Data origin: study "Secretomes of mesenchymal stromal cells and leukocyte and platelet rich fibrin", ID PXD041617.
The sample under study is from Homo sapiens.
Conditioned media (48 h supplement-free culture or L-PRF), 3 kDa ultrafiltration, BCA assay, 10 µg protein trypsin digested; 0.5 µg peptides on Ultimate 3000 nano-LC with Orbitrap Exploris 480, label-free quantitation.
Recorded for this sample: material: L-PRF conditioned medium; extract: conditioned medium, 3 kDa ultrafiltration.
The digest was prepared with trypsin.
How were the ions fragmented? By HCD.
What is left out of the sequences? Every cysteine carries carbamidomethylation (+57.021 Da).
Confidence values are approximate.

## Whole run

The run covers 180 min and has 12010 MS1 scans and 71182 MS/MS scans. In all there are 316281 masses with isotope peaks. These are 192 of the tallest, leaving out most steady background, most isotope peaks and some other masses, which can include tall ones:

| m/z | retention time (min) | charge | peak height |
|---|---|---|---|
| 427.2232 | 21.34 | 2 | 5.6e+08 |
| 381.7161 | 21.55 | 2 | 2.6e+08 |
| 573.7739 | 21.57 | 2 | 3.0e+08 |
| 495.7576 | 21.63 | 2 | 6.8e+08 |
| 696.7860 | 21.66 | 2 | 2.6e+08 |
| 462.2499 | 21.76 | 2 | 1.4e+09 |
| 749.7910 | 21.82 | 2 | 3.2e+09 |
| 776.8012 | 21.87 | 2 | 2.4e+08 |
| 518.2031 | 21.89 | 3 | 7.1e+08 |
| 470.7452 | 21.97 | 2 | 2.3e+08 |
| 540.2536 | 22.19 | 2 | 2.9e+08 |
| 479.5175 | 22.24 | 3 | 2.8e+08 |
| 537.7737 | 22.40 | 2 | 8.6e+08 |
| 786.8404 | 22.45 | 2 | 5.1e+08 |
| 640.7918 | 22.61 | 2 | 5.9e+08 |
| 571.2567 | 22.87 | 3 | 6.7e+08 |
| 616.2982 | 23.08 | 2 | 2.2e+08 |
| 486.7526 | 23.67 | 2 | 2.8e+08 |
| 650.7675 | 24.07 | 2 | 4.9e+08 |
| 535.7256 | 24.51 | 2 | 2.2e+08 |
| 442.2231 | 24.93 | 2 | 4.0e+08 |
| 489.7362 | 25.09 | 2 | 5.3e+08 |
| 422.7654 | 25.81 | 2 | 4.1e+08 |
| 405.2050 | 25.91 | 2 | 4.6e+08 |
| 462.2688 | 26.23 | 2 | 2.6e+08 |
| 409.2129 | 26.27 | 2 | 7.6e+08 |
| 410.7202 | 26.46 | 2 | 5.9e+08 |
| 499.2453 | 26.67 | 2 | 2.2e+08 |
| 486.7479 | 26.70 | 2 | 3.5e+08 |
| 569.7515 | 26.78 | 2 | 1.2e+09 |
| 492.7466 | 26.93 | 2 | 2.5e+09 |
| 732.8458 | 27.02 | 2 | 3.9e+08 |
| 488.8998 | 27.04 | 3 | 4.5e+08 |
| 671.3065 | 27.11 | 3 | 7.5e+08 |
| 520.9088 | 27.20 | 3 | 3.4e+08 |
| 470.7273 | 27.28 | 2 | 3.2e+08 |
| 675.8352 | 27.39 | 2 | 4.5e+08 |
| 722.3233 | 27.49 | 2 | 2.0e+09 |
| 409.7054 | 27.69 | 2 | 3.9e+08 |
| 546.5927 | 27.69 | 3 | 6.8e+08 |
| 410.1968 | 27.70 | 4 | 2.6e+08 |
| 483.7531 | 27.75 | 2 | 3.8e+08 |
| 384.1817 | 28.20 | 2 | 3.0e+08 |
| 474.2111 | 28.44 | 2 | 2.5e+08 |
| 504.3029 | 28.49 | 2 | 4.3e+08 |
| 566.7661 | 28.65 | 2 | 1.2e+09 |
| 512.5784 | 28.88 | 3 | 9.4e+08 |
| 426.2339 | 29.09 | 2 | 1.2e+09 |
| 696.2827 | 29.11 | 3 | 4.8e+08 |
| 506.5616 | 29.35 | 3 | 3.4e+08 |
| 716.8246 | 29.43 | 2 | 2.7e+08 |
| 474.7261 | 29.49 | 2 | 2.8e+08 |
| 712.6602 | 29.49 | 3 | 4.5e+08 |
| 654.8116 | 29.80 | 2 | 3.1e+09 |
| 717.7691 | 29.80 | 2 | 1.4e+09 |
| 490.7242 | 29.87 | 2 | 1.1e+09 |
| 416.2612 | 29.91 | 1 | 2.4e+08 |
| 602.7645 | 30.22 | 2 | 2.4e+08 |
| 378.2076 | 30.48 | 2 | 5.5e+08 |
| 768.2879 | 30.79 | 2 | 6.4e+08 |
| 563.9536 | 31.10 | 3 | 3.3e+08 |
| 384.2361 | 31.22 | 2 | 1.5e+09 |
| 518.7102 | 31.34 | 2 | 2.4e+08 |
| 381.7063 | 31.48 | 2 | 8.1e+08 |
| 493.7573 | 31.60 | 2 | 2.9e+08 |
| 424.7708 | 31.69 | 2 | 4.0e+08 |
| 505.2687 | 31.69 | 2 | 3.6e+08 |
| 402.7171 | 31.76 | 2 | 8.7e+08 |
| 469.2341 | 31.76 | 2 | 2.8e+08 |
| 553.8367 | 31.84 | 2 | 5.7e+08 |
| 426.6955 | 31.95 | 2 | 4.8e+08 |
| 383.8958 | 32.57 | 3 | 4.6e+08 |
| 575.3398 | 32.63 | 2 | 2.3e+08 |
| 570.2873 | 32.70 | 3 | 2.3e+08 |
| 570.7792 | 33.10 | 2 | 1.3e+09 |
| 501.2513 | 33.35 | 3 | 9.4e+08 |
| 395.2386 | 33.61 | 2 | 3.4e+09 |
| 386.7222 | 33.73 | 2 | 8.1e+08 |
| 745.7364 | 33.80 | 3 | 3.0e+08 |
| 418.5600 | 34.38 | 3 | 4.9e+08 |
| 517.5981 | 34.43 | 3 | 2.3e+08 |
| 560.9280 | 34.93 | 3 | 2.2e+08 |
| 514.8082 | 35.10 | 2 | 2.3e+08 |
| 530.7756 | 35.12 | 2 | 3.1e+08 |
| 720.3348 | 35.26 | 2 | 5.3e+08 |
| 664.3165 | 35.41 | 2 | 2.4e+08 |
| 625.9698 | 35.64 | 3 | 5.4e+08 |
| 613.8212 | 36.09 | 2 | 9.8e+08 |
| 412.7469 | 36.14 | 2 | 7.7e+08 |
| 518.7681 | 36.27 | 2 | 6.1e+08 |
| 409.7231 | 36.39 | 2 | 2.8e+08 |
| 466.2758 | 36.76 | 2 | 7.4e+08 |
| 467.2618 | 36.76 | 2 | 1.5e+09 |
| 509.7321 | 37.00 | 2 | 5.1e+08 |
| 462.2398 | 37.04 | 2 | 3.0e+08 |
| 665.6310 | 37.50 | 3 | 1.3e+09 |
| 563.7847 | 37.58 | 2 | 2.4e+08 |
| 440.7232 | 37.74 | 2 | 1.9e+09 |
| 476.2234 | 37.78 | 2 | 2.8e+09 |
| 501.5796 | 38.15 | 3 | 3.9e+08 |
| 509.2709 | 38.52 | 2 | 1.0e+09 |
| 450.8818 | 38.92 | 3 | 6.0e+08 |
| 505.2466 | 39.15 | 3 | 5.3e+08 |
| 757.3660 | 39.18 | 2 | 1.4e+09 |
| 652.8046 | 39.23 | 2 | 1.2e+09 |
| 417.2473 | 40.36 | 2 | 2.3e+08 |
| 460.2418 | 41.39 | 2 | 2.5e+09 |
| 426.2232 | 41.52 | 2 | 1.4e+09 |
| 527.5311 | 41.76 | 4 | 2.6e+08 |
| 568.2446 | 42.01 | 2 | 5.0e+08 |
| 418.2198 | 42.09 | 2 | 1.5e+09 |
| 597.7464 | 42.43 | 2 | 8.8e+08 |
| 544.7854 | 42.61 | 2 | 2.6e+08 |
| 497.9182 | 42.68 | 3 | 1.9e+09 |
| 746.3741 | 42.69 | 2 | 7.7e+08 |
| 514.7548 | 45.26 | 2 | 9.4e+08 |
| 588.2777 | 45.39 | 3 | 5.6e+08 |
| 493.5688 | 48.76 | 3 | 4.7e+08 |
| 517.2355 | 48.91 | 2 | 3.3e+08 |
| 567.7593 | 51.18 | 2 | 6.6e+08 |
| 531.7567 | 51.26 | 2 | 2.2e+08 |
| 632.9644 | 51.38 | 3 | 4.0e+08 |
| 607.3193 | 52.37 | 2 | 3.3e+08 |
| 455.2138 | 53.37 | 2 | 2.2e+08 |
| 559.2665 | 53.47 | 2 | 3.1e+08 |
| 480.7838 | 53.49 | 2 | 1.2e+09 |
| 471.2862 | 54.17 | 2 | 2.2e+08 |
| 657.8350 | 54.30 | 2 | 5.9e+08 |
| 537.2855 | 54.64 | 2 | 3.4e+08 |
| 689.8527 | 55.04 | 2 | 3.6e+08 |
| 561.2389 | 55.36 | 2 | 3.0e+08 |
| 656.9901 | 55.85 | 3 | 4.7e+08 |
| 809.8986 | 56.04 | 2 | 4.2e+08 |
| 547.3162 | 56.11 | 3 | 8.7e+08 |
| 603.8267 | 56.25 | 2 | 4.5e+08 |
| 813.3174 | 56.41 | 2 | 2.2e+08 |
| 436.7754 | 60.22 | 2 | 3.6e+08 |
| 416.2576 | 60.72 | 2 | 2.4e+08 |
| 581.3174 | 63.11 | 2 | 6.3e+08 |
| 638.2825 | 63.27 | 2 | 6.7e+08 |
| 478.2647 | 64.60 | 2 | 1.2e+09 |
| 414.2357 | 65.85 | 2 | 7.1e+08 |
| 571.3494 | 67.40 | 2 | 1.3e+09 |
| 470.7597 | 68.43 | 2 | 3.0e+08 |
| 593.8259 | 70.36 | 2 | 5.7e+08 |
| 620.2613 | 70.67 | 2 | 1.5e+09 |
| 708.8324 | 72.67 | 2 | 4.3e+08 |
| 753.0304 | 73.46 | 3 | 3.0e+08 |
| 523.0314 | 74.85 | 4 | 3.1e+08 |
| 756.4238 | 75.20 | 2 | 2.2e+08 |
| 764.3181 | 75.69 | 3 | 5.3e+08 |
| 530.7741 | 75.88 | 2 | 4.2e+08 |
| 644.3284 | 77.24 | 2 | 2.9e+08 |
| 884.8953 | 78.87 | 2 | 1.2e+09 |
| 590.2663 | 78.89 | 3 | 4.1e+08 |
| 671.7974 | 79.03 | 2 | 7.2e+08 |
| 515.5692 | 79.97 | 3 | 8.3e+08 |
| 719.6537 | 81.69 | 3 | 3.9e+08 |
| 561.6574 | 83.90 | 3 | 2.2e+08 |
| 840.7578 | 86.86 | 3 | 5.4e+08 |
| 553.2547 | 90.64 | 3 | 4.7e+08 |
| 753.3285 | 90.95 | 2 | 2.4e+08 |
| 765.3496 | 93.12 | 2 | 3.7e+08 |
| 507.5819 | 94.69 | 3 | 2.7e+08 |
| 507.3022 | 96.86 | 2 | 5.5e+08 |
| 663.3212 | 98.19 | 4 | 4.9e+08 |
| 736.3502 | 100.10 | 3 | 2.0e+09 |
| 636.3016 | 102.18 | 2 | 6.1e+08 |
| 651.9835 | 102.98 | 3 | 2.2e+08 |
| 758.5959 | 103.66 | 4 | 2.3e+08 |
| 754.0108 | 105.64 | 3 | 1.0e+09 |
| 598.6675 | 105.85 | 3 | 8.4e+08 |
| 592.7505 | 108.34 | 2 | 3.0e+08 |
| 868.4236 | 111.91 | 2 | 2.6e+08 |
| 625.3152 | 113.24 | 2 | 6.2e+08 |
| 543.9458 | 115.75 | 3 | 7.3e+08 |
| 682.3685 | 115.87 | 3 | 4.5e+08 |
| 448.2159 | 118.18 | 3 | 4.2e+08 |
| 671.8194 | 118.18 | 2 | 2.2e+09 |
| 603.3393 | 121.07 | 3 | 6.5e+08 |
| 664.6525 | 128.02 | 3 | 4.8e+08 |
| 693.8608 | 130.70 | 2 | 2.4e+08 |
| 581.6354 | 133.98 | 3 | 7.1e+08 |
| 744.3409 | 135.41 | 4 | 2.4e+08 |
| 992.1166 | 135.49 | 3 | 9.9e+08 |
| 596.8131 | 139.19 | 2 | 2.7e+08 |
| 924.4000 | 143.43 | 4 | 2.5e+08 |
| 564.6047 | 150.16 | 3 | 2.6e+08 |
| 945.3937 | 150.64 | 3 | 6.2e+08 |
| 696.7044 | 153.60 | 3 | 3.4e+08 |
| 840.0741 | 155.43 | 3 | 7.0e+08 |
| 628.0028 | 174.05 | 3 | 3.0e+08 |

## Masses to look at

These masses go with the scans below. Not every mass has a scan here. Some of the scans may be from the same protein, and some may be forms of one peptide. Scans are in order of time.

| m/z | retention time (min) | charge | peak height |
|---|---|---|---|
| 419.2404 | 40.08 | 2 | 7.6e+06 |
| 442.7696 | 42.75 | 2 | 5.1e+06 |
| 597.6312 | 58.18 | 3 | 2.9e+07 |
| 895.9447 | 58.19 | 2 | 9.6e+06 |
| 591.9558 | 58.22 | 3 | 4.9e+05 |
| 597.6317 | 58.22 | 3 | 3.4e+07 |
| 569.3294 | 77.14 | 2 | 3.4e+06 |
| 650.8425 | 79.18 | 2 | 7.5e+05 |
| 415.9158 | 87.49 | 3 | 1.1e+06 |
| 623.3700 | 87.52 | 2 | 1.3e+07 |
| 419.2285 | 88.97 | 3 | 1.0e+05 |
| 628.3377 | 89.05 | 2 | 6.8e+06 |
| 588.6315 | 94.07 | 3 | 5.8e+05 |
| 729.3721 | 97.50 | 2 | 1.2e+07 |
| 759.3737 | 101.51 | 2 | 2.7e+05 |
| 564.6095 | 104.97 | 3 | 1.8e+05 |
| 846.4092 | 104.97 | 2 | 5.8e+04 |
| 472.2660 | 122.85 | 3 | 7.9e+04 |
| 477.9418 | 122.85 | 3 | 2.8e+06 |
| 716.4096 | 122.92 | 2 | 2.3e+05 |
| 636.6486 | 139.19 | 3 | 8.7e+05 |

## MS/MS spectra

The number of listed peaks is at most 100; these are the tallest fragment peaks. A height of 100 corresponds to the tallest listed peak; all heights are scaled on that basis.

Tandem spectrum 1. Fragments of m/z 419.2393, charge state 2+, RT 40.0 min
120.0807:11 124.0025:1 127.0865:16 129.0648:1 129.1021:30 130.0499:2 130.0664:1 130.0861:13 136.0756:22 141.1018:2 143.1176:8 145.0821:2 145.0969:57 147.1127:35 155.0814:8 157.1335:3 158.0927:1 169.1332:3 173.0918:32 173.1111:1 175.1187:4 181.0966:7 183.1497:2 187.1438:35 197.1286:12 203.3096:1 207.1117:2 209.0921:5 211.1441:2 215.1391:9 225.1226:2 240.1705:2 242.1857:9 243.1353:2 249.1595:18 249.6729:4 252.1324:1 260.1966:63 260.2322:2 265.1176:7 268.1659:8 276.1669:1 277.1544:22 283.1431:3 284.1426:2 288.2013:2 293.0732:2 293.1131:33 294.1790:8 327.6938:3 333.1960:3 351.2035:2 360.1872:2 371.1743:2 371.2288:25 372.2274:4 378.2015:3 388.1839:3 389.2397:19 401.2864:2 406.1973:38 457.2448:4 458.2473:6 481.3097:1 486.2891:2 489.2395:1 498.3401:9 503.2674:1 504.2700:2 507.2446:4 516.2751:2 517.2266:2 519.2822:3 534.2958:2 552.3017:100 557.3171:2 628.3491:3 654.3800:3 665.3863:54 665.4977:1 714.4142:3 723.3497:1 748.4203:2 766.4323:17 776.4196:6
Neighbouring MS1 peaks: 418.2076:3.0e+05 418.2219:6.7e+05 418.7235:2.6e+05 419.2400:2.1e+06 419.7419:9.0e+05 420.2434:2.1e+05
Proposed sequence: ATIYELK
Assignment confidence: near certain, 99%
Protein: Neutrophil gelatinase-associated lipocalin (LCN2, P80188)
Ion assignments: 129.1021 y1-18; 130.0861 y1-17; 136.0756 imm(Y); 145.0969 a2; 147.1127 y1; 155.0814 b2-18; 173.0918 b2; 187.1438 TI-28 internal; 197.1286 TI-18 internal; 215.1391 TI internal; 225.1226 EL-18 internal; 242.1857 y2-18; 243.1353 EL internal; 249.1595 IY-28 internal; 260.1966 y2; 265.1176 YE-28 internal; 268.1659 b3-18; 277.1544 IY internal; 293.1131 YE internal; 333.1960 y5(2+); 371.2288 y3-18; 378.2015 TIY internal; 388.1839 IYE-18 internal; 389.2397 y3; 406.1973 IYE internal; 507.2446 TIYE internal; 519.2822 IYEL internal; 534.2958 y4-18; 552.3017 y4; 665.3863 y5; 748.4203 y6-18; 766.4323 y6

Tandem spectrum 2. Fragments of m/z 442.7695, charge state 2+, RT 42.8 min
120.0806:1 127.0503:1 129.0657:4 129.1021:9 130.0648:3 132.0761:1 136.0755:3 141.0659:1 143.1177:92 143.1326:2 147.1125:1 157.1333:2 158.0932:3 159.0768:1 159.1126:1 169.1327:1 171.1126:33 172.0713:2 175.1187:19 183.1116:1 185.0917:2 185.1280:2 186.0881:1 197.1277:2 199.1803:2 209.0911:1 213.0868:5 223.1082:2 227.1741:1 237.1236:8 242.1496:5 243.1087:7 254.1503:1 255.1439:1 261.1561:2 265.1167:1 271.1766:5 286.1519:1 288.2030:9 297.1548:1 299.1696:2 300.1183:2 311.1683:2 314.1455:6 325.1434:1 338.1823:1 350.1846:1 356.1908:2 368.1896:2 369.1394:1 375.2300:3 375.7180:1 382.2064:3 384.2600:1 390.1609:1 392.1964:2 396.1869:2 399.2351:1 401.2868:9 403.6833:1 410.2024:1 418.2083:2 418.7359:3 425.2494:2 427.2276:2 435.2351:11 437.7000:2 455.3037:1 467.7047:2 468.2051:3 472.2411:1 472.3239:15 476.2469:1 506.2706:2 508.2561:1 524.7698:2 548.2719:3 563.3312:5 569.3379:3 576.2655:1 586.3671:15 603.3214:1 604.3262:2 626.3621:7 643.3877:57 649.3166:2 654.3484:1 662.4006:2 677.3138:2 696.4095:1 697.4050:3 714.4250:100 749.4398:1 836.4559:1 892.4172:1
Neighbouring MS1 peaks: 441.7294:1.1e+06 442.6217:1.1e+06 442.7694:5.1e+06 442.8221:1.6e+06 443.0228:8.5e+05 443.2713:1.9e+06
Proposed sequence: GLAGNAILR
Assignment confidence: near certain, 99%
Protein: Neutrophil gelatinase-associated lipocalin (LCN2, P80188)
Ion assignments: 129.0657 AG internal; 143.1177 a2; 157.1333 LA-28 internal; 158.0932 y1-17; 171.1126 b2; 172.0713 GN internal; 175.1187 y1; 185.1280 LA internal; 186.0881 NA internal; 199.1803 IL-28 internal; 227.1741 IL internal; 242.1496 b3; 243.1087 AGN internal; 271.1766 y2-17; 288.2030 y2; 299.1696 b4; 314.1455 AGNA internal; 356.1908 LAGN internal; 384.2600 y3-17; 396.1869 b5-17; 401.2868 y3; 472.3239 y4; 569.3379 y5-17; 586.3671 y5; 626.3621 y6-17; 643.3877 y6; 697.4050 y7-17; 714.4250 y7

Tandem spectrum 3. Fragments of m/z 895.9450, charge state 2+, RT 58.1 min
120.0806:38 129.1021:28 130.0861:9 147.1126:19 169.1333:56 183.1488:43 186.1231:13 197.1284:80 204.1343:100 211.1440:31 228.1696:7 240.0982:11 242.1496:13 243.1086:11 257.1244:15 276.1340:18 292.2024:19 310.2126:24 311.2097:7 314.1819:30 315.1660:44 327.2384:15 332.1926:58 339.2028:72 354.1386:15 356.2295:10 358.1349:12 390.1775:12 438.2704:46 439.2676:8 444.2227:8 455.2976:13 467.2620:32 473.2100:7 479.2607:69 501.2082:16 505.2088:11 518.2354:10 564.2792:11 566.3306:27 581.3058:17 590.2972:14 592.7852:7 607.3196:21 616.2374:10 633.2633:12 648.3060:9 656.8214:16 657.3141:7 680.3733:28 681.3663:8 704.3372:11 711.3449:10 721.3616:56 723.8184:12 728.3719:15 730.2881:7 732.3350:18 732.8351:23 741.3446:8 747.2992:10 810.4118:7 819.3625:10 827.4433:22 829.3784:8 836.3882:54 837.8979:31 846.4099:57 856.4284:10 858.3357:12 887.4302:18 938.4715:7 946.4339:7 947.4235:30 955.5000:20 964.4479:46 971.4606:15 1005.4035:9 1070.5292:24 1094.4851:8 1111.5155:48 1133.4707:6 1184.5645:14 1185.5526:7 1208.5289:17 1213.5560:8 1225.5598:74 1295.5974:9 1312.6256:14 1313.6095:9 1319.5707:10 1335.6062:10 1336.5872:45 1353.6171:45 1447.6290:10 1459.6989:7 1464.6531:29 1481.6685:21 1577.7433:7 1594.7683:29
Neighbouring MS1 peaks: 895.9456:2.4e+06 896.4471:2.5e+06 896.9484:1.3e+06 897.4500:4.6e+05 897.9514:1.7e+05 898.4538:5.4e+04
Proposed sequence: VPLQQNFQDNQFQGK
Assignment confidence: near certain, 99%
Protein: Neutrophil gelatinase-associated lipocalin (LCN2, P80188)
Ion assignments: 120.0806 imm(F); 129.1021 y1-18; 130.0861 y1-17; 147.1126 y1; 169.1333 a2; 183.1488 PL-28 internal; 186.1231 y2-18; 197.1284 b2; 204.1343 y2; 211.1440 PL internal; 242.1496 LQ internal; 243.1086 QN internal; 257.1244 QQ internal; 276.1340 FQ internal; 292.2024 b3-18; 310.2126 b3; 314.1819 y3-18; 315.1660 y3-17; 332.1926 y3; 339.2028 PLQ internal; 358.1349 QDN internal; 390.1775 QNF internal; 438.2704 b4; 467.2620 PLQQ internal; 479.2607 y4; 518.2354 QQNF internal; 566.3306 b5; 581.3058 PLQQN internal; 590.2972 y5-17; 607.3196 y5; 680.3733 b6; 704.3372 y6-17; 721.3616 y6; 728.3719 PLQQNF internal; 732.3350 y12-18(2+); 732.8351 y12-17(2+); 741.3446 y12(2+); 810.4118 b7-17; 819.3625 y7-17; 827.4433 b7; 836.3882 y7; 837.8979 y14-17(2+); 846.4099 y14(2+); 887.4302 precursor-17(2+); 938.4715 b8-17; 946.4339 y8-18; 947.4235 y8-17; 955.5000 b8; 964.4479 y8; 1070.5292 b9; 1094.4851 y9-17; 1111.5155 y9; 1184.5645 b10; 1208.5289 y10-17; 1225.5598 y10; 1295.5974 b11-17; 1312.6256 b11; 1335.6062 y11-18; 1336.5872 y11-17; 1353.6171 y11; 1459.6989 b12; 1464.6531 y12-17; 1481.6685 y12; 1577.7433 y13-17; 1594.7683 y13

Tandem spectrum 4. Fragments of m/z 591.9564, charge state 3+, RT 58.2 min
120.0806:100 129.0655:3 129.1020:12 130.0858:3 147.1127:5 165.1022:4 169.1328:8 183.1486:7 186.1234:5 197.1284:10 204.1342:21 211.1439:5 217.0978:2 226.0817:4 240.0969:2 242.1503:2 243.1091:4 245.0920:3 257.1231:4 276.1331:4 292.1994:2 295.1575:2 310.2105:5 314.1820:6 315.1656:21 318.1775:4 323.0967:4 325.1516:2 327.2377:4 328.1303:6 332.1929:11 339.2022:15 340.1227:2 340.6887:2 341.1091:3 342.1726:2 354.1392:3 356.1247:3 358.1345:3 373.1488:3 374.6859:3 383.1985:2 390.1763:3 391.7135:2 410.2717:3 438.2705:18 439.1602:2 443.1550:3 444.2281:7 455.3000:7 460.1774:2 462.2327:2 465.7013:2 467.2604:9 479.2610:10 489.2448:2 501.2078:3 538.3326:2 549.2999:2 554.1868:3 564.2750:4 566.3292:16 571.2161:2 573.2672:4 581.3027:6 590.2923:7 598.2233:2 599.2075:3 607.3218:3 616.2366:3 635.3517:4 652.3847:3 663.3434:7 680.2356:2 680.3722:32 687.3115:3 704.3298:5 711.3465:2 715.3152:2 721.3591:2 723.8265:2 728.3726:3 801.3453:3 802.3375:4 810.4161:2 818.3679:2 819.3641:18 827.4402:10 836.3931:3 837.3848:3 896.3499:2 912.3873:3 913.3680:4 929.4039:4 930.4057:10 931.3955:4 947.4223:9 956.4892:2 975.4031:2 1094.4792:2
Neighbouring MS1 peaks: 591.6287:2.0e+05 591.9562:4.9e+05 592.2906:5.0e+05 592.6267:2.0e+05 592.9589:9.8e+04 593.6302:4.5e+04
Proposed sequence: VPLQQNFQDNQ(-17.03)FQGK
Assignment confidence: long shot, 35%
Could also be: VPLQQNFQDN(-17.03)QFQGK, long shot, 35%
Protein: Neutrophil gelatinase-associated lipocalin (LCN2, P80188), if the peptide is right
Ion assignments (first sequence): 120.0806 imm(F); 129.1020 y1-18; 130.0858 y1-17; 147.1127 y1; 169.1328 a2; 183.1486 PL-28 internal; 186.1234 y2-18; 197.1284 b2; 204.1342 y2; 211.1439 PL internal; 226.0817 NQ(-17.03) internal; 242.1503 LQ internal; 243.1091 QN internal; 257.1231 QQ internal; 276.1331 FQ internal; 292.1994 b3-18; 310.2105 b3; 314.1820 y3-18; 315.1656 y3-17; 332.1929 y3; 339.2022 PLQ internal; 341.1091 DNQ(-17.03) internal; 358.1345 QDN internal; 373.1488 NQ(-17.03)F internal; 390.1763 QNF internal; 438.2705 b4; 462.2327 y4-17; 465.7013 y8-17(2+); 467.2604 PLQQ internal; 479.2610 y4; 501.2078 NQ(-17.03)FQ internal; 538.3326 a5; 549.2999 b5-17; 566.3292 b5; 573.2672 y5-17; 581.3027 PLQQN internal; 590.2923 y5; 663.3434 b6-17; 680.3722 b6; 687.3115 y6-17; 704.3298 y6; 723.8265 y12-18(2+); 728.3726 PLQQNF internal; 801.3453 y7-18; 802.3375 y7-17; 810.4161 b7-17; 819.3641 y7; 827.4402 b7; 929.4039 y8-18; 947.4223 y8; 1094.4792 y9

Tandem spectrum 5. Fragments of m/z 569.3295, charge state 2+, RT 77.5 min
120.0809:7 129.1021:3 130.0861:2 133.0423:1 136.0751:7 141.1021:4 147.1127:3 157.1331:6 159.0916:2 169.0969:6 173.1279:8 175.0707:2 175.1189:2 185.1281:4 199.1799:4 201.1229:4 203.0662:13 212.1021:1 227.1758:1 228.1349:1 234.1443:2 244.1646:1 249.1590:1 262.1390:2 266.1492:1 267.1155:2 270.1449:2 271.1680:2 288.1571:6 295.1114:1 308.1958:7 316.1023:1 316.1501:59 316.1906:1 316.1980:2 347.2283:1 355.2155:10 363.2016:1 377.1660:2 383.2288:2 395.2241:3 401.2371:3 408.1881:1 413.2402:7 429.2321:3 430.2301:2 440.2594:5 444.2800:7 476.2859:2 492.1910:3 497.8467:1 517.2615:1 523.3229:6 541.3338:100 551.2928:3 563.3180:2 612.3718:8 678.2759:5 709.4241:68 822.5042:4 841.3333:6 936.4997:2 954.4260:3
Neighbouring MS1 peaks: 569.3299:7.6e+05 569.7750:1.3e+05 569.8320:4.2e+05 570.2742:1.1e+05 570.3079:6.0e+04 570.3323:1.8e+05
Proposed sequence: SDLIPAPPLSK
Assignment confidence: near certain, 99%
Protein: Neutrophil gelatinase-associated lipocalin (LCN2, P80188)
Ion assignments: 129.1021 y1-18; 130.0861 y1-17; 141.1021 PA-28 internal; 147.1127 y1; 169.0969 PA internal; 173.1279 LS-28 internal; 175.0707 a2; 199.1799 LI-28 internal; 201.1229 LS internal; 203.0662 b2; 227.1758 LI internal; 234.1443 y2; 266.1492 PAP internal; 271.1680 y5(2+); 288.1571 a3; 308.1958 PPL internal; 316.1501 b3; 347.2283 y3; 355.2155 y7(2+); 363.2016 PAPP internal; 401.2371 a4; 429.2321 b4; 444.2800 y4; 476.2859 PAPPL internal; 523.3229 y5-18; 541.3338 y5; 563.3180 PAPPLS internal; 612.3718 y6; 709.4241 y7; 822.5042 y8

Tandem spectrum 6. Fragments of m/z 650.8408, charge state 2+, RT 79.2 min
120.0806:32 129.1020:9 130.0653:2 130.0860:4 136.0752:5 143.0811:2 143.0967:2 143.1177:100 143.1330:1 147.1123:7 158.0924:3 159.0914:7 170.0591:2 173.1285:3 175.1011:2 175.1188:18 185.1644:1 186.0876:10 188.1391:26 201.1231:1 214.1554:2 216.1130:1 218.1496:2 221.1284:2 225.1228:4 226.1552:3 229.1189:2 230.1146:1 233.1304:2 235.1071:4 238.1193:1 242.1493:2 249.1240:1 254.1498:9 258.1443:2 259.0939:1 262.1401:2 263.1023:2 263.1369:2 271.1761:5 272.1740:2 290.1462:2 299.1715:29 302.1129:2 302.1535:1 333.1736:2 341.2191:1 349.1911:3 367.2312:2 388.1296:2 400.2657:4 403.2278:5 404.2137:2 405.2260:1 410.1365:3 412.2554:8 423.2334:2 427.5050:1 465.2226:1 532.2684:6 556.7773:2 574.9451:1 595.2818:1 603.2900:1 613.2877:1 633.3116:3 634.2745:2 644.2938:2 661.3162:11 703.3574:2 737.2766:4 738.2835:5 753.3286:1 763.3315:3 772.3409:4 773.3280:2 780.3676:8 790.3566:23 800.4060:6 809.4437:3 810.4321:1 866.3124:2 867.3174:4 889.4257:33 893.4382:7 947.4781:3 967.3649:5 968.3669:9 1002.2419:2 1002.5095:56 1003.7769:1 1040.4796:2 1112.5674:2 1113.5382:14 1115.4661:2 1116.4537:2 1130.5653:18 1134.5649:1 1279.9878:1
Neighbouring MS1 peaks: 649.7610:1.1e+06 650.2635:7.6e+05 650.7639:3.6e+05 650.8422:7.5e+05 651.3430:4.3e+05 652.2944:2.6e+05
Proposed sequence: ANLIVEEEDLR
Assignment confidence: near certain, 99%
Protein: Titin (TTN, Q8WZ42)
Ion assignments: 158.0924 a2; 175.1188 y1; 186.0876 b2; 271.1761 a3; 299.1715 b3; 341.2191 NLI internal; 403.2278 y3; 412.2554 b4; 532.2684 y4; 644.2938 y5-17; 661.3162 y5; 772.3409 y6-18; 773.3280 y6-17; 790.3566 y6; 889.4257 y7; 1002.5095 y8

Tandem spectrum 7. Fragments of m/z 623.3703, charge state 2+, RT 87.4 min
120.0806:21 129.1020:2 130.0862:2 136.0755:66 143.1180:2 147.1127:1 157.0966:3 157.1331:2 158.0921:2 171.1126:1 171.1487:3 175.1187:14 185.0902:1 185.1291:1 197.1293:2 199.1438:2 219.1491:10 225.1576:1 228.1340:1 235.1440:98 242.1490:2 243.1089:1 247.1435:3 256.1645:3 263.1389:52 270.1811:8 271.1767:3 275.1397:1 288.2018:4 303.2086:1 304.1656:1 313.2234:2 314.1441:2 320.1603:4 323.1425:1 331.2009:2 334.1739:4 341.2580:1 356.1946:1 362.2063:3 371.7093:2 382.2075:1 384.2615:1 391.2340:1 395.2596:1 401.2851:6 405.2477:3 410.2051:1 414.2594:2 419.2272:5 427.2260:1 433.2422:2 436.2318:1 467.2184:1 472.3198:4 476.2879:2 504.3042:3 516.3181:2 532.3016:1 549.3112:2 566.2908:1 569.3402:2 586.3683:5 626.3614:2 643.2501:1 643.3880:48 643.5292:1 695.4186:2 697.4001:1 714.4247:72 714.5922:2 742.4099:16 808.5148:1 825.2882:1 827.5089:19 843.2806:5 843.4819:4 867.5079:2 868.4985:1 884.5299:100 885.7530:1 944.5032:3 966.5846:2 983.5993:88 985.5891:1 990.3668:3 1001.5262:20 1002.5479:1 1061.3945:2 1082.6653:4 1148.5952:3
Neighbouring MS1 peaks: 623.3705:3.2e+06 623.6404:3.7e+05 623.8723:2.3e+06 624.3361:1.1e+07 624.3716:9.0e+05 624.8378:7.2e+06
Compared with scan 2, the neutral mass is about 361.20 Da heavier. Shared peaks include that scan's y1, y2, y3, y4, y5, y6 and y7.
Proposed sequence: YVVGLAGNAILR
Assignment confidence: near certain, 99%
Protein: Neutrophil gelatinase-associated lipocalin (LCN2, P80188)
Ion assignments: 129.1020 VG-28 internal; 136.0755 imm(Y); 143.1180 GL-28 internal; 157.0966 VG internal; 157.1331 LA-28 internal; 158.0921 y1-17; 171.1126 GL internal; 171.1487 VV-28 internal; 175.1187 y1; 185.1291 LA internal; 199.1438 VV internal; 235.1440 a2; 242.1490 GLA internal; 243.1089 AGN internal; 256.1645 VVG internal; 263.1389 b2; 270.1811 VGL internal; 271.1767 y2-17; 288.2018 y2; 314.1441 AGNA internal; 356.1946 LAGN internal; 362.2063 b3; 384.2615 y3-17; 391.2340 a4; 401.2851 y3; 414.2594 y8(2+); 419.2272 b4; 472.3198 y4; 569.3402 y5-17; 586.3683 y5; 626.3614 y6-17; 643.3880 y6; 697.4001 y7-17; 714.4247 y7; 827.5089 y8; 867.5079 y9-17; 884.5299 y9; 983.5993 y10; 1082.6653 y11

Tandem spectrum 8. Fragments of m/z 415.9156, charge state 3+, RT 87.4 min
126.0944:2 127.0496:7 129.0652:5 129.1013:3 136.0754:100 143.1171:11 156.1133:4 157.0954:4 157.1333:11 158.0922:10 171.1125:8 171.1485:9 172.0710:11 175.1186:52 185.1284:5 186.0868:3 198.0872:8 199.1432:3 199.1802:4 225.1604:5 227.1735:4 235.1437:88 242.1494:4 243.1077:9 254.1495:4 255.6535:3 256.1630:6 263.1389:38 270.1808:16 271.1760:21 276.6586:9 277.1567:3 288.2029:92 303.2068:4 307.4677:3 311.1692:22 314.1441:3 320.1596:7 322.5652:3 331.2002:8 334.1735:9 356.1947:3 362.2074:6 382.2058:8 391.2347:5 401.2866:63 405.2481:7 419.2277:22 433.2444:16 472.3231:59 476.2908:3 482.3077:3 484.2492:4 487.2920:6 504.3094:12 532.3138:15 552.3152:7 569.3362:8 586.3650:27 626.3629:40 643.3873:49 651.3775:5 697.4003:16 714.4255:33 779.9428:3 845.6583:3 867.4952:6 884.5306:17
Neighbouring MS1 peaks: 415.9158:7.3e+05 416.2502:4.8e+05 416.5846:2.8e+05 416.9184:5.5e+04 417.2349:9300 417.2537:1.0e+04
The same neutral mass as scan 7, at another charge and at about the same time. The peaks in common include that scan's y1, y2, y3, y4, y5, y6, y7 and y9.
Proposed sequence: YVVGLAGNAILR
Assignment confidence: near certain, 99%
Protein: Neutrophil gelatinase-associated lipocalin (LCN2, P80188)
Ion assignments: 129.0652 AG internal; 129.1013 VG-28 internal; 136.0754 imm(Y); 143.1171 GL-28 internal; 157.0954 VG internal; 157.1333 LA-28 internal; 158.0922 y1-17; 171.1125 GL internal; 171.1485 VV-28 internal; 172.0710 GN internal; 175.1186 y1; 185.1284 LA internal; 186.0868 NA internal; 199.1432 VV internal; 199.1802 IL-28 internal; 227.1735 IL internal; 235.1437 a2; 242.1494 GLA internal; 243.1077 AGN internal; 256.1630 VVG internal; 263.1389 b2; 270.1808 VGL internal; 271.1760 y2-17; 288.2029 y2; 314.1441 AGNA internal; 356.1947 LAGN internal; 362.2074 b3; 391.2347 a4; 401.2866 y3; 419.2277 b4; 472.3231 y4; 532.3138 b5; 569.3362 y5-17; 586.3650 y5; 626.3629 y6-17; 643.3873 y6; 697.4003 y7-17; 714.4255 y7; 884.5306 y9

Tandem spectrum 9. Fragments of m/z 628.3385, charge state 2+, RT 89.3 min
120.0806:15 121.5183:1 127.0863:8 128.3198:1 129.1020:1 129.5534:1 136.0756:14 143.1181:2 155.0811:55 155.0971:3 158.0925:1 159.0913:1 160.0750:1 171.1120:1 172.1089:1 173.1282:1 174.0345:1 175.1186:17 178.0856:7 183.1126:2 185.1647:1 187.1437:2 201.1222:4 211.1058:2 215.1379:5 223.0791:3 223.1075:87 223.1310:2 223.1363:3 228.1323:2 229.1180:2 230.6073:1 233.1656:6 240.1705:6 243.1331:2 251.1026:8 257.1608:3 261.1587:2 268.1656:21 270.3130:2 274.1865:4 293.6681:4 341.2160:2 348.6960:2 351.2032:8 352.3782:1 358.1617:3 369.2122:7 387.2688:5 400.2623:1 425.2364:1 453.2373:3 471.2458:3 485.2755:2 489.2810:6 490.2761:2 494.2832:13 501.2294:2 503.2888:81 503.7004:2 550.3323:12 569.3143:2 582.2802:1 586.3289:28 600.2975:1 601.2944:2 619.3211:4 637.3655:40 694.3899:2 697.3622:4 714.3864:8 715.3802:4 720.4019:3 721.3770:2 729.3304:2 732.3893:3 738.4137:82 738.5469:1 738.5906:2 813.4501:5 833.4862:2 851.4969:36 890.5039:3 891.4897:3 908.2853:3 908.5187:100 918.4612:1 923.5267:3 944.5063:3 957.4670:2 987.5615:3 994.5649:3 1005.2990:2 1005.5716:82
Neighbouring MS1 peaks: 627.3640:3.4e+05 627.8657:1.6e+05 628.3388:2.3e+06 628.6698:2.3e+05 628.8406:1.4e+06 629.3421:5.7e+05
Proposed sequence: SYPGLTSYLVR
Assignment confidence: near certain, 99%
Protein: Neutrophil gelatinase-associated lipocalin (LCN2, P80188)
Ion assignments: 127.0863 PG-28 internal; 136.0756 imm(Y); 143.1181 GL-28 internal; 155.0811 PG internal; 158.0925 y1-17; 171.1120 GL internal; 175.1186 y1; 187.1437 LT-28 internal; 215.1379 LT internal; 223.1075 a2; 251.1026 b2; 257.1608 y2-17; 268.1656 PGL internal; 274.1865 y2; 369.2122 PGLT internal; 387.2688 y3; 494.2832 y9-18(2+); 503.2888 y9(2+); 550.3323 y4; 601.2944 b6-18; 637.3655 y5; 720.4019 y6-18; 738.4137 y6; 833.4862 y7-18; 851.4969 y7; 890.5039 y8-18; 891.4897 y8-17; 908.5187 y8; 987.5615 y9-18; 1005.5716 y9

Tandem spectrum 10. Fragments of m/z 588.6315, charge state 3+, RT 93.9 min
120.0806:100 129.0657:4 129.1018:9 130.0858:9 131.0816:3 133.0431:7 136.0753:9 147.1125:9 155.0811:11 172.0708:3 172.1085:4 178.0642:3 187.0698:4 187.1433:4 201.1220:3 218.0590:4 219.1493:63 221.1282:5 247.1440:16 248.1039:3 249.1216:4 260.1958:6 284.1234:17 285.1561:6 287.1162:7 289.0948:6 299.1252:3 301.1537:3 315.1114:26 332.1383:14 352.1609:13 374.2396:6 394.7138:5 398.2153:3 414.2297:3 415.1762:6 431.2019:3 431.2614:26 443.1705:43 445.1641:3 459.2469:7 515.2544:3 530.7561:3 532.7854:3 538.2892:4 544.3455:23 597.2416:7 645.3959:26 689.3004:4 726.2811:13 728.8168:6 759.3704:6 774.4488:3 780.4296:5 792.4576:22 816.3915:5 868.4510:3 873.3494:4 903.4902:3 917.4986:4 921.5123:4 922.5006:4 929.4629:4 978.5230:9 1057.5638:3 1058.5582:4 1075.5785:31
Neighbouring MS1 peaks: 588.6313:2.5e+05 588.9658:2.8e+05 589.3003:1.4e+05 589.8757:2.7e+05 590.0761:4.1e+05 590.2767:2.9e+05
Proposed sequence: FVPGCQPGEFTLGNIK
Assignment confidence: near certain, 99%
Protein: Neutrophil gelatinase-associated lipocalin (LCN2, P80188)
Ion assignments: 120.0806 imm(F); 129.1018 y1-18; 130.0858 y1-17; 133.0431 imm(C(cam)); 147.1125 y1; 155.0811 PG internal; 172.0708 GN internal; 187.0698 GE internal; 218.0590 GC internal; 219.1493 a2; 221.1282 FT-28 internal; 247.1440 b2; 249.1216 FT internal; 260.1958 y2; 284.1234 PGE internal; 285.1561 LGN internal; 289.0948 CQ internal; 315.1114 PGC internal; 374.2396 y3; 414.2297 y4-17; 431.2614 y4; 443.1705 PGCQ internal; 538.2892 y10(2+); 544.3455 y5; 597.2416 PGCQPG internal; 645.3959 y6; 689.3004 b6; 759.3704 y14(2+); 774.4488 y7-18; 792.4576 y7; 903.4902 y8-18; 921.5123 y8; 978.5230 y9; 1057.5638 y10-18; 1058.5582 y10-17; 1075.5785 y10

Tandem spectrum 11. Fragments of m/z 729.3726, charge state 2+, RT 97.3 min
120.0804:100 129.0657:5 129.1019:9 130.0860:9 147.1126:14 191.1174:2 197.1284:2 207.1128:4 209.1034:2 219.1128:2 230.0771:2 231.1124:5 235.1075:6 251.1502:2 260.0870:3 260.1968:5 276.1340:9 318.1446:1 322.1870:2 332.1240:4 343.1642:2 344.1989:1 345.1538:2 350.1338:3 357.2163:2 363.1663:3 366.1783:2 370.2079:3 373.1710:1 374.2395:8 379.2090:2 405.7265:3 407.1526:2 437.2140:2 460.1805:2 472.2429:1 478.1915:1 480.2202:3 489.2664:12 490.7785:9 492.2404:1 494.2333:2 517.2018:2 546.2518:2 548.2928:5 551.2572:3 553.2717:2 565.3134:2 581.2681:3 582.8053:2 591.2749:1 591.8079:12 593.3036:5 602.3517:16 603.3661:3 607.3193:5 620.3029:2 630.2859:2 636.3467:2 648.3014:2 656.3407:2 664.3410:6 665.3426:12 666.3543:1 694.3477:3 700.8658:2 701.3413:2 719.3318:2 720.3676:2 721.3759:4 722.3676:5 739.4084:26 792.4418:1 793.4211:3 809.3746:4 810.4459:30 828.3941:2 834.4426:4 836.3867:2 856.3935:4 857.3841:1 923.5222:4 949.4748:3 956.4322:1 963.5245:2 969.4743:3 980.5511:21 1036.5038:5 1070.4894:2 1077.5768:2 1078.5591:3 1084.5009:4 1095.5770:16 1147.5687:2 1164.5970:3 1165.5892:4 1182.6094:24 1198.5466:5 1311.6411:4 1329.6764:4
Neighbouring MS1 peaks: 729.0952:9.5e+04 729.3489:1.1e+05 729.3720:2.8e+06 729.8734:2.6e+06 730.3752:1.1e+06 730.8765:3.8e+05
Proposed sequence: no confident match

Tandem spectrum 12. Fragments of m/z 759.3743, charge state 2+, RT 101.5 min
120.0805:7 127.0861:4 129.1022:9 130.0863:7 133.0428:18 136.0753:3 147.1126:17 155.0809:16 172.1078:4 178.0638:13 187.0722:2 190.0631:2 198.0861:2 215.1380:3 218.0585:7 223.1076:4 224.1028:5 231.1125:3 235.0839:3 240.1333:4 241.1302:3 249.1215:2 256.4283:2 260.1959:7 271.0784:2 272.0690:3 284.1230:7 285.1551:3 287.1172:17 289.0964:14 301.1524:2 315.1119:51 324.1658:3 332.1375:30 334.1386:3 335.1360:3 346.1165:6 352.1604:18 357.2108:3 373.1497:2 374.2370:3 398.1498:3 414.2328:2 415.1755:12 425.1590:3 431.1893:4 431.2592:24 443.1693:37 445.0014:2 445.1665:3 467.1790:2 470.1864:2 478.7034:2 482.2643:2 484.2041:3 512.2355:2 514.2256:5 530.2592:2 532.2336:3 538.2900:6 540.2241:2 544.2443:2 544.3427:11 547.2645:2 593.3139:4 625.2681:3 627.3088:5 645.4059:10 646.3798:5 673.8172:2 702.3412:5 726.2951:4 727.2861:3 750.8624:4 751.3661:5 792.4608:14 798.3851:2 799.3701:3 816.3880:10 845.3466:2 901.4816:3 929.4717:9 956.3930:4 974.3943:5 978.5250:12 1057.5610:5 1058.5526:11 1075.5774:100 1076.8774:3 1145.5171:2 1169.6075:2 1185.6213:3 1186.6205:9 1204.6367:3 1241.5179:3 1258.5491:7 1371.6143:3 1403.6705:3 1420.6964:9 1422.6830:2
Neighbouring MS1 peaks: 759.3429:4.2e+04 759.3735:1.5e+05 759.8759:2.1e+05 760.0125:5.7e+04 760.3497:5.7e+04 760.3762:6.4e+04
Compared with scan 10, the neutral mass is about 246.14 Da lighter. Recurring here: that scan's y2, y3, y4, y5, y7, y9, y10 and y10(2+). Shifted by that mass: that scan's b6 to 443.1693 (b4 here).
Proposed sequence: PGCQPGEFTLGNIK
Assignment confidence: near certain, 99%
Protein: Neutrophil gelatinase-associated lipocalin (LCN2, P80188)
Ion assignments: 120.0805 imm(F); 127.0861 a2; 129.1022 y1-18; 130.0863 y1-17; 133.0428 imm(C(cam)); 147.1126 y1; 155.0809 b2; 187.0722 GE internal; 190.0631 GC-28 internal; 215.1380 TL internal; 218.0585 GC internal; 231.1125 FT-18 internal; 249.1215 FT internal; 260.1959 y2; 284.1230 PGE internal; 285.1551 LGN internal; 287.1172 a3; 289.0964 CQ internal; 315.1119 b3; 334.1386 GEF internal; 346.1165 GCQ internal; 357.2108 y3-17; 374.2370 y3; 414.2328 y4-17; 415.1755 a4; 425.1590 b4-18; 431.1893 PGEF internal; 431.2592 y4; 443.1693 b4; 538.2900 y10(2+); 540.2241 b5; 544.3427 y5; 593.3139 y11-18(2+); 673.8172 y12-17(2+); 702.3412 y13-17(2+); 726.2951 b7; 750.8624 precursor-17(2+); 751.3661 precursor-17(2+) M+1; 792.4608 y7; 956.3930 b9-18; 974.3943 b9; 978.5250 y9; 1057.5610 y10-18; 1058.5526 y10-17; 1075.5774 y10; 1185.6213 y11-18; 1186.6205 y11-17; 1241.5179 b12-17; 1258.5491 b12; 1371.6143 b13; 1403.6705 y13-17; 1420.6964 y13

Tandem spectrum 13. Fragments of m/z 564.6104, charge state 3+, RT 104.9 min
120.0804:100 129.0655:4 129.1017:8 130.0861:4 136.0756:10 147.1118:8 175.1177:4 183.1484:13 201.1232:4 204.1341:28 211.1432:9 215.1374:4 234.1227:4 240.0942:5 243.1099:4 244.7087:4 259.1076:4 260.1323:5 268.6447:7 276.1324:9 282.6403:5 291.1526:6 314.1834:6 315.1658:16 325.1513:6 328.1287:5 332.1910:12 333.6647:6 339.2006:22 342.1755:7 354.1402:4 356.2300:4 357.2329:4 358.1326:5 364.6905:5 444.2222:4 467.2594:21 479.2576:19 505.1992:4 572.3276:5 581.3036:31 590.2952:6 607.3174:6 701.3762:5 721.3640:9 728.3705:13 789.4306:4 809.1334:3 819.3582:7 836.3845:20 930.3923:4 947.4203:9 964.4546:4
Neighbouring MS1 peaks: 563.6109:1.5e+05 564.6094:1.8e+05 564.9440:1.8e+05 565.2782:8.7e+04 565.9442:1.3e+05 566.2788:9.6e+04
Against scan 3, the neutral mass is about 99.07 Da lighter. Shared peaks include scan 3's y1, y2, y3, y4, y5, y6, y7 and y8. Shifted by that mass: scan 3's b3 to 211.1432 (b2 here), b4 to 339.2006 (b3 here), b5 to 467.2594 (b4 here), b6 to 581.3036 (b5 here), b7 to 728.3705 (b6 here).
Proposed sequence: PLQQNFQDNQFQGK
Assignment confidence: near certain, 99%
Protein: Neutrophil gelatinase-associated lipocalin (LCN2, P80188)
Ion assignments: 120.0804 imm(F); 129.1017 y1-18; 130.0861 y1-17; 147.1118 y1; 183.1484 a2; 204.1341 y2; 211.1432 b2; 243.1099 QN internal; 276.1324 FQ internal; 314.1834 y3-18; 315.1658 y3-17; 332.1910 y3; 339.2006 b3; 358.1326 QDN internal; 467.2594 b4; 479.2576 y4; 505.1992 NFQD internal; 581.3036 b5; 590.2952 y5-17; 607.3174 y5; 721.3640 y6; 728.3705 b6; 819.3582 y7-17; 836.3845 y7; 947.4203 y8-17; 964.4546 y8

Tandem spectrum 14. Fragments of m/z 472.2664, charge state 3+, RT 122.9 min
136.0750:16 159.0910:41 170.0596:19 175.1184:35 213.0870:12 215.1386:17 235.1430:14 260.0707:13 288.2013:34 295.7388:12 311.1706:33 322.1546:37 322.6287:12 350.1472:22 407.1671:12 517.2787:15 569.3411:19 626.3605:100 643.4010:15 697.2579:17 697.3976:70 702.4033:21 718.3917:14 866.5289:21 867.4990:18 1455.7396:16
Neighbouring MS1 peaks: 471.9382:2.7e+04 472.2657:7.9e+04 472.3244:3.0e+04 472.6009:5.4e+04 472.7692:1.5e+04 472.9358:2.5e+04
Proposed sequence: WYVVGLAGN(-17.03)AILR
Assignment confidence: likely, 70%
Protein: Neutrophil gelatinase-associated lipocalin (LCN2, P80188), if the peptide is right
Ion assignments: 136.0750 imm(Y); 159.0910 imm(W); 175.1184 y1; 288.2013 y2; 322.1546 a2; 350.1472 b2; 569.3411 y5; 626.3605 y6; 697.3976 y7; 718.3917 b6; 867.4990 y9

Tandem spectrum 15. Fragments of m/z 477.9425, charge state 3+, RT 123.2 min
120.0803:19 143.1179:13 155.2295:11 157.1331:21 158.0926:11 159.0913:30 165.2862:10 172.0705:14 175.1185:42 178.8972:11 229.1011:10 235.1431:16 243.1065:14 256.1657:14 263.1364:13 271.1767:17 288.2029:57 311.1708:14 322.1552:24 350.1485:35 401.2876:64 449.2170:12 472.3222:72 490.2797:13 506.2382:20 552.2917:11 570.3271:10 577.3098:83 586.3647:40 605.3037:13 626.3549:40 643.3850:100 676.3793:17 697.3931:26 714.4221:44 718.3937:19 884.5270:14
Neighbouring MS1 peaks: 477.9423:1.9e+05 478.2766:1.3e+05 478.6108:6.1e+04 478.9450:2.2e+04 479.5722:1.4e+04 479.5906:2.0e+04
Against scan 7, this peptide measures about 186.08 Da heavier. The peaks in common include that scan's y1, y2, y3, y4, y5, y6, y7 and y9. Moved by the same mass: scan 7's b2 to 449.2170 (b3 here), b4 to 605.3037 (b5 here).
Proposed sequence: WYVVGLAGNAILR
Assignment confidence: near certain, 99%
Protein: Neutrophil gelatinase-associated lipocalin (LCN2, P80188)
Ion assignments: 158.0926 y1-17; 159.0913 imm(W); 172.0705 GN internal; 175.1185 y1; 235.1431 YV-28 internal; 243.1065 AGN internal; 256.1657 VVG internal; 263.1364 YV internal; 271.1767 y2-17; 288.2029 y2; 322.1552 a2; 350.1485 b2; 401.2876 y3; 449.2170 b3; 472.3222 y4; 577.3098 a5; 586.3647 y5; 605.3037 b5; 626.3549 y6-17; 643.3850 y6; 697.3931 y7-17; 714.4221 y7; 718.3937 b6; 884.5270 y9

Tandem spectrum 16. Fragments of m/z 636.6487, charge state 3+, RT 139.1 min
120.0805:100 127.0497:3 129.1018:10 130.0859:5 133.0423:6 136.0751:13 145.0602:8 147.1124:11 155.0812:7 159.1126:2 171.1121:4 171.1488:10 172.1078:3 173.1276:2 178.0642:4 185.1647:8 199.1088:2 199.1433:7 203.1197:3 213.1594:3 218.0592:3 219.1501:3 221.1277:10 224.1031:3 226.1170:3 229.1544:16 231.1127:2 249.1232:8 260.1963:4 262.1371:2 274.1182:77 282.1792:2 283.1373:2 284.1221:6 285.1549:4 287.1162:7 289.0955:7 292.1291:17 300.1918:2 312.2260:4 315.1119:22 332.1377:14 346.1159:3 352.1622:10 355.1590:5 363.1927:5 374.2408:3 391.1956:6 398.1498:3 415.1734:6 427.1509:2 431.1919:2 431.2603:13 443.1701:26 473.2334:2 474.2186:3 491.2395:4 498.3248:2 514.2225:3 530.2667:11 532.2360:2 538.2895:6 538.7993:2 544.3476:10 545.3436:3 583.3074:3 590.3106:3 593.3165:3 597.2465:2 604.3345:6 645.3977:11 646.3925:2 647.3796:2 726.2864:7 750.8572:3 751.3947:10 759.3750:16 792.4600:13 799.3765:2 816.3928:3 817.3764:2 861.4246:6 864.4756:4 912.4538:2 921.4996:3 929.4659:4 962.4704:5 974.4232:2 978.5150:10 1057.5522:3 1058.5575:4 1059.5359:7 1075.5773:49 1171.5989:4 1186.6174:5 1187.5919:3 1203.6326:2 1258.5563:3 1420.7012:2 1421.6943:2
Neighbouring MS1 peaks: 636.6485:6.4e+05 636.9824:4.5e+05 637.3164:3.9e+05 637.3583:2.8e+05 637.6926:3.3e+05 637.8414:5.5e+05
Against scan 10, this peptide measures about 144.05 Da heavier. Recurring here: that scan's y5, y6, y7, y8, y9, y10, y10(2+) and y14(2+). Shifted by that mass: scan 10's b2 to 391.1956 (b3 here).
Proposed sequence: (+43.01)-TFVPGCQPGEFTLGNIK
Assignment confidence: very likely, 90%
Protein: Neutrophil gelatinase-associated lipocalin (LCN2, P80188)
Ion assignments: 120.0805 imm(F); 129.1018 y1-18; 130.0859 y1-17; 133.0423 imm(C(cam)); 145.0602 b1; 147.1124 y1; 155.0812 PG internal; 171.1121 LG internal; 218.0592 GC internal; 221.1277 FT-28 internal; 226.1170 QP internal; 231.1127 FT-18 internal; 249.1232 FT internal; 260.1963 y2; 274.1182 b2-18; 283.1373 QPG internal; 284.1221 PGE internal; 285.1549 LGN internal; 289.0955 CQ internal; 292.1291 b2; 315.1119 PGC internal; 346.1159 GCQ internal; 374.2408 y3; 391.1956 b3; 431.1919 PGEF internal; 431.2603 y4; 443.1701 PGCQ internal; 532.2360 PGEFT internal; 538.2895 y10(2+); 544.3476 y5; 593.3165 y11-18(2+); 597.2465 PGCQPG internal; 645.3977 y6; 750.8572 y14-17(2+); 759.3750 y14(2+); 792.4600 y7; 921.4996 y8; 978.5150 y9; 1057.5522 y10-18; 1058.5575 y10-17; 1075.5773 y10; 1186.6174 y11-17; 1203.6326 y11; 1420.7012 y13; 1421.6943 y13 M+1

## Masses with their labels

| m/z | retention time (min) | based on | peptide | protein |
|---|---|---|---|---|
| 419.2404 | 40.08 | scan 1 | ATIYELK | LCN2 |
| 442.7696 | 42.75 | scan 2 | GLAGNAILR | LCN2 |
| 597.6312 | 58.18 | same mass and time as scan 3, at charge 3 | VPLQQNFQDNQFQGK | LCN2 |
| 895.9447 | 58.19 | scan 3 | VPLQQNFQDNQFQGK | LCN2 |
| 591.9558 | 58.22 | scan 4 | VPLQQNFQDNQ(-17.03)FQGK (only a guess) | LCN2, if the peptide is right |
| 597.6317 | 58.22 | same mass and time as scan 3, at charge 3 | VPLQQNFQDNQFQGK | LCN2 |
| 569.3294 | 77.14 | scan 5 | SDLIPAPPLSK | LCN2 |
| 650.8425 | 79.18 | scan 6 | ANLIVEEEDLR | TTN |
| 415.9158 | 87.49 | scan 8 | YVVGLAGNAILR | LCN2 |
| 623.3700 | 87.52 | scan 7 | YVVGLAGNAILR | LCN2 |
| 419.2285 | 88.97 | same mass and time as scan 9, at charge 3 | SYPGLTSYLVR | LCN2 |
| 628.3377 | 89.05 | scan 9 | SYPGLTSYLVR | LCN2 |
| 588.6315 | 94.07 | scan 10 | FVPGCQPGEFTLGNIK | LCN2 |
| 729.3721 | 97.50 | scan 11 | unknown | - |
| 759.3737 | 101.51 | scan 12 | PGCQPGEFTLGNIK | LCN2 |
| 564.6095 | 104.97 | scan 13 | PLQQNFQDNQFQGK | LCN2 |
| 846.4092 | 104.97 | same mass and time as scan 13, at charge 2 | PLQQNFQDNQFQGK | LCN2 |
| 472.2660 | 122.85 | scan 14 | WYVVGLAGN(-17.03)AILR (uncertain) | LCN2, if the peptide is right |
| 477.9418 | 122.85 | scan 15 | WYVVGLAGNAILR | LCN2 |
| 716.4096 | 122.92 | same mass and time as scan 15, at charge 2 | WYVVGLAGNAILR | LCN2 |
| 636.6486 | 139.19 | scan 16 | (+43.01)-TFVPGCQPGEFTLGNIK | LCN2 |

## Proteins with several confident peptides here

- Scans 1, 2, 3, 5, 7, 8, 9, 10, 12, 13, 15 and 16: 11 peptides of Neutrophil gelatinase-associated lipocalin (LCN2, P80188). These scans cover residues 25-63, 73-79 and 102-129 of its 198 residues. Scans 4 and 14 may belong here too.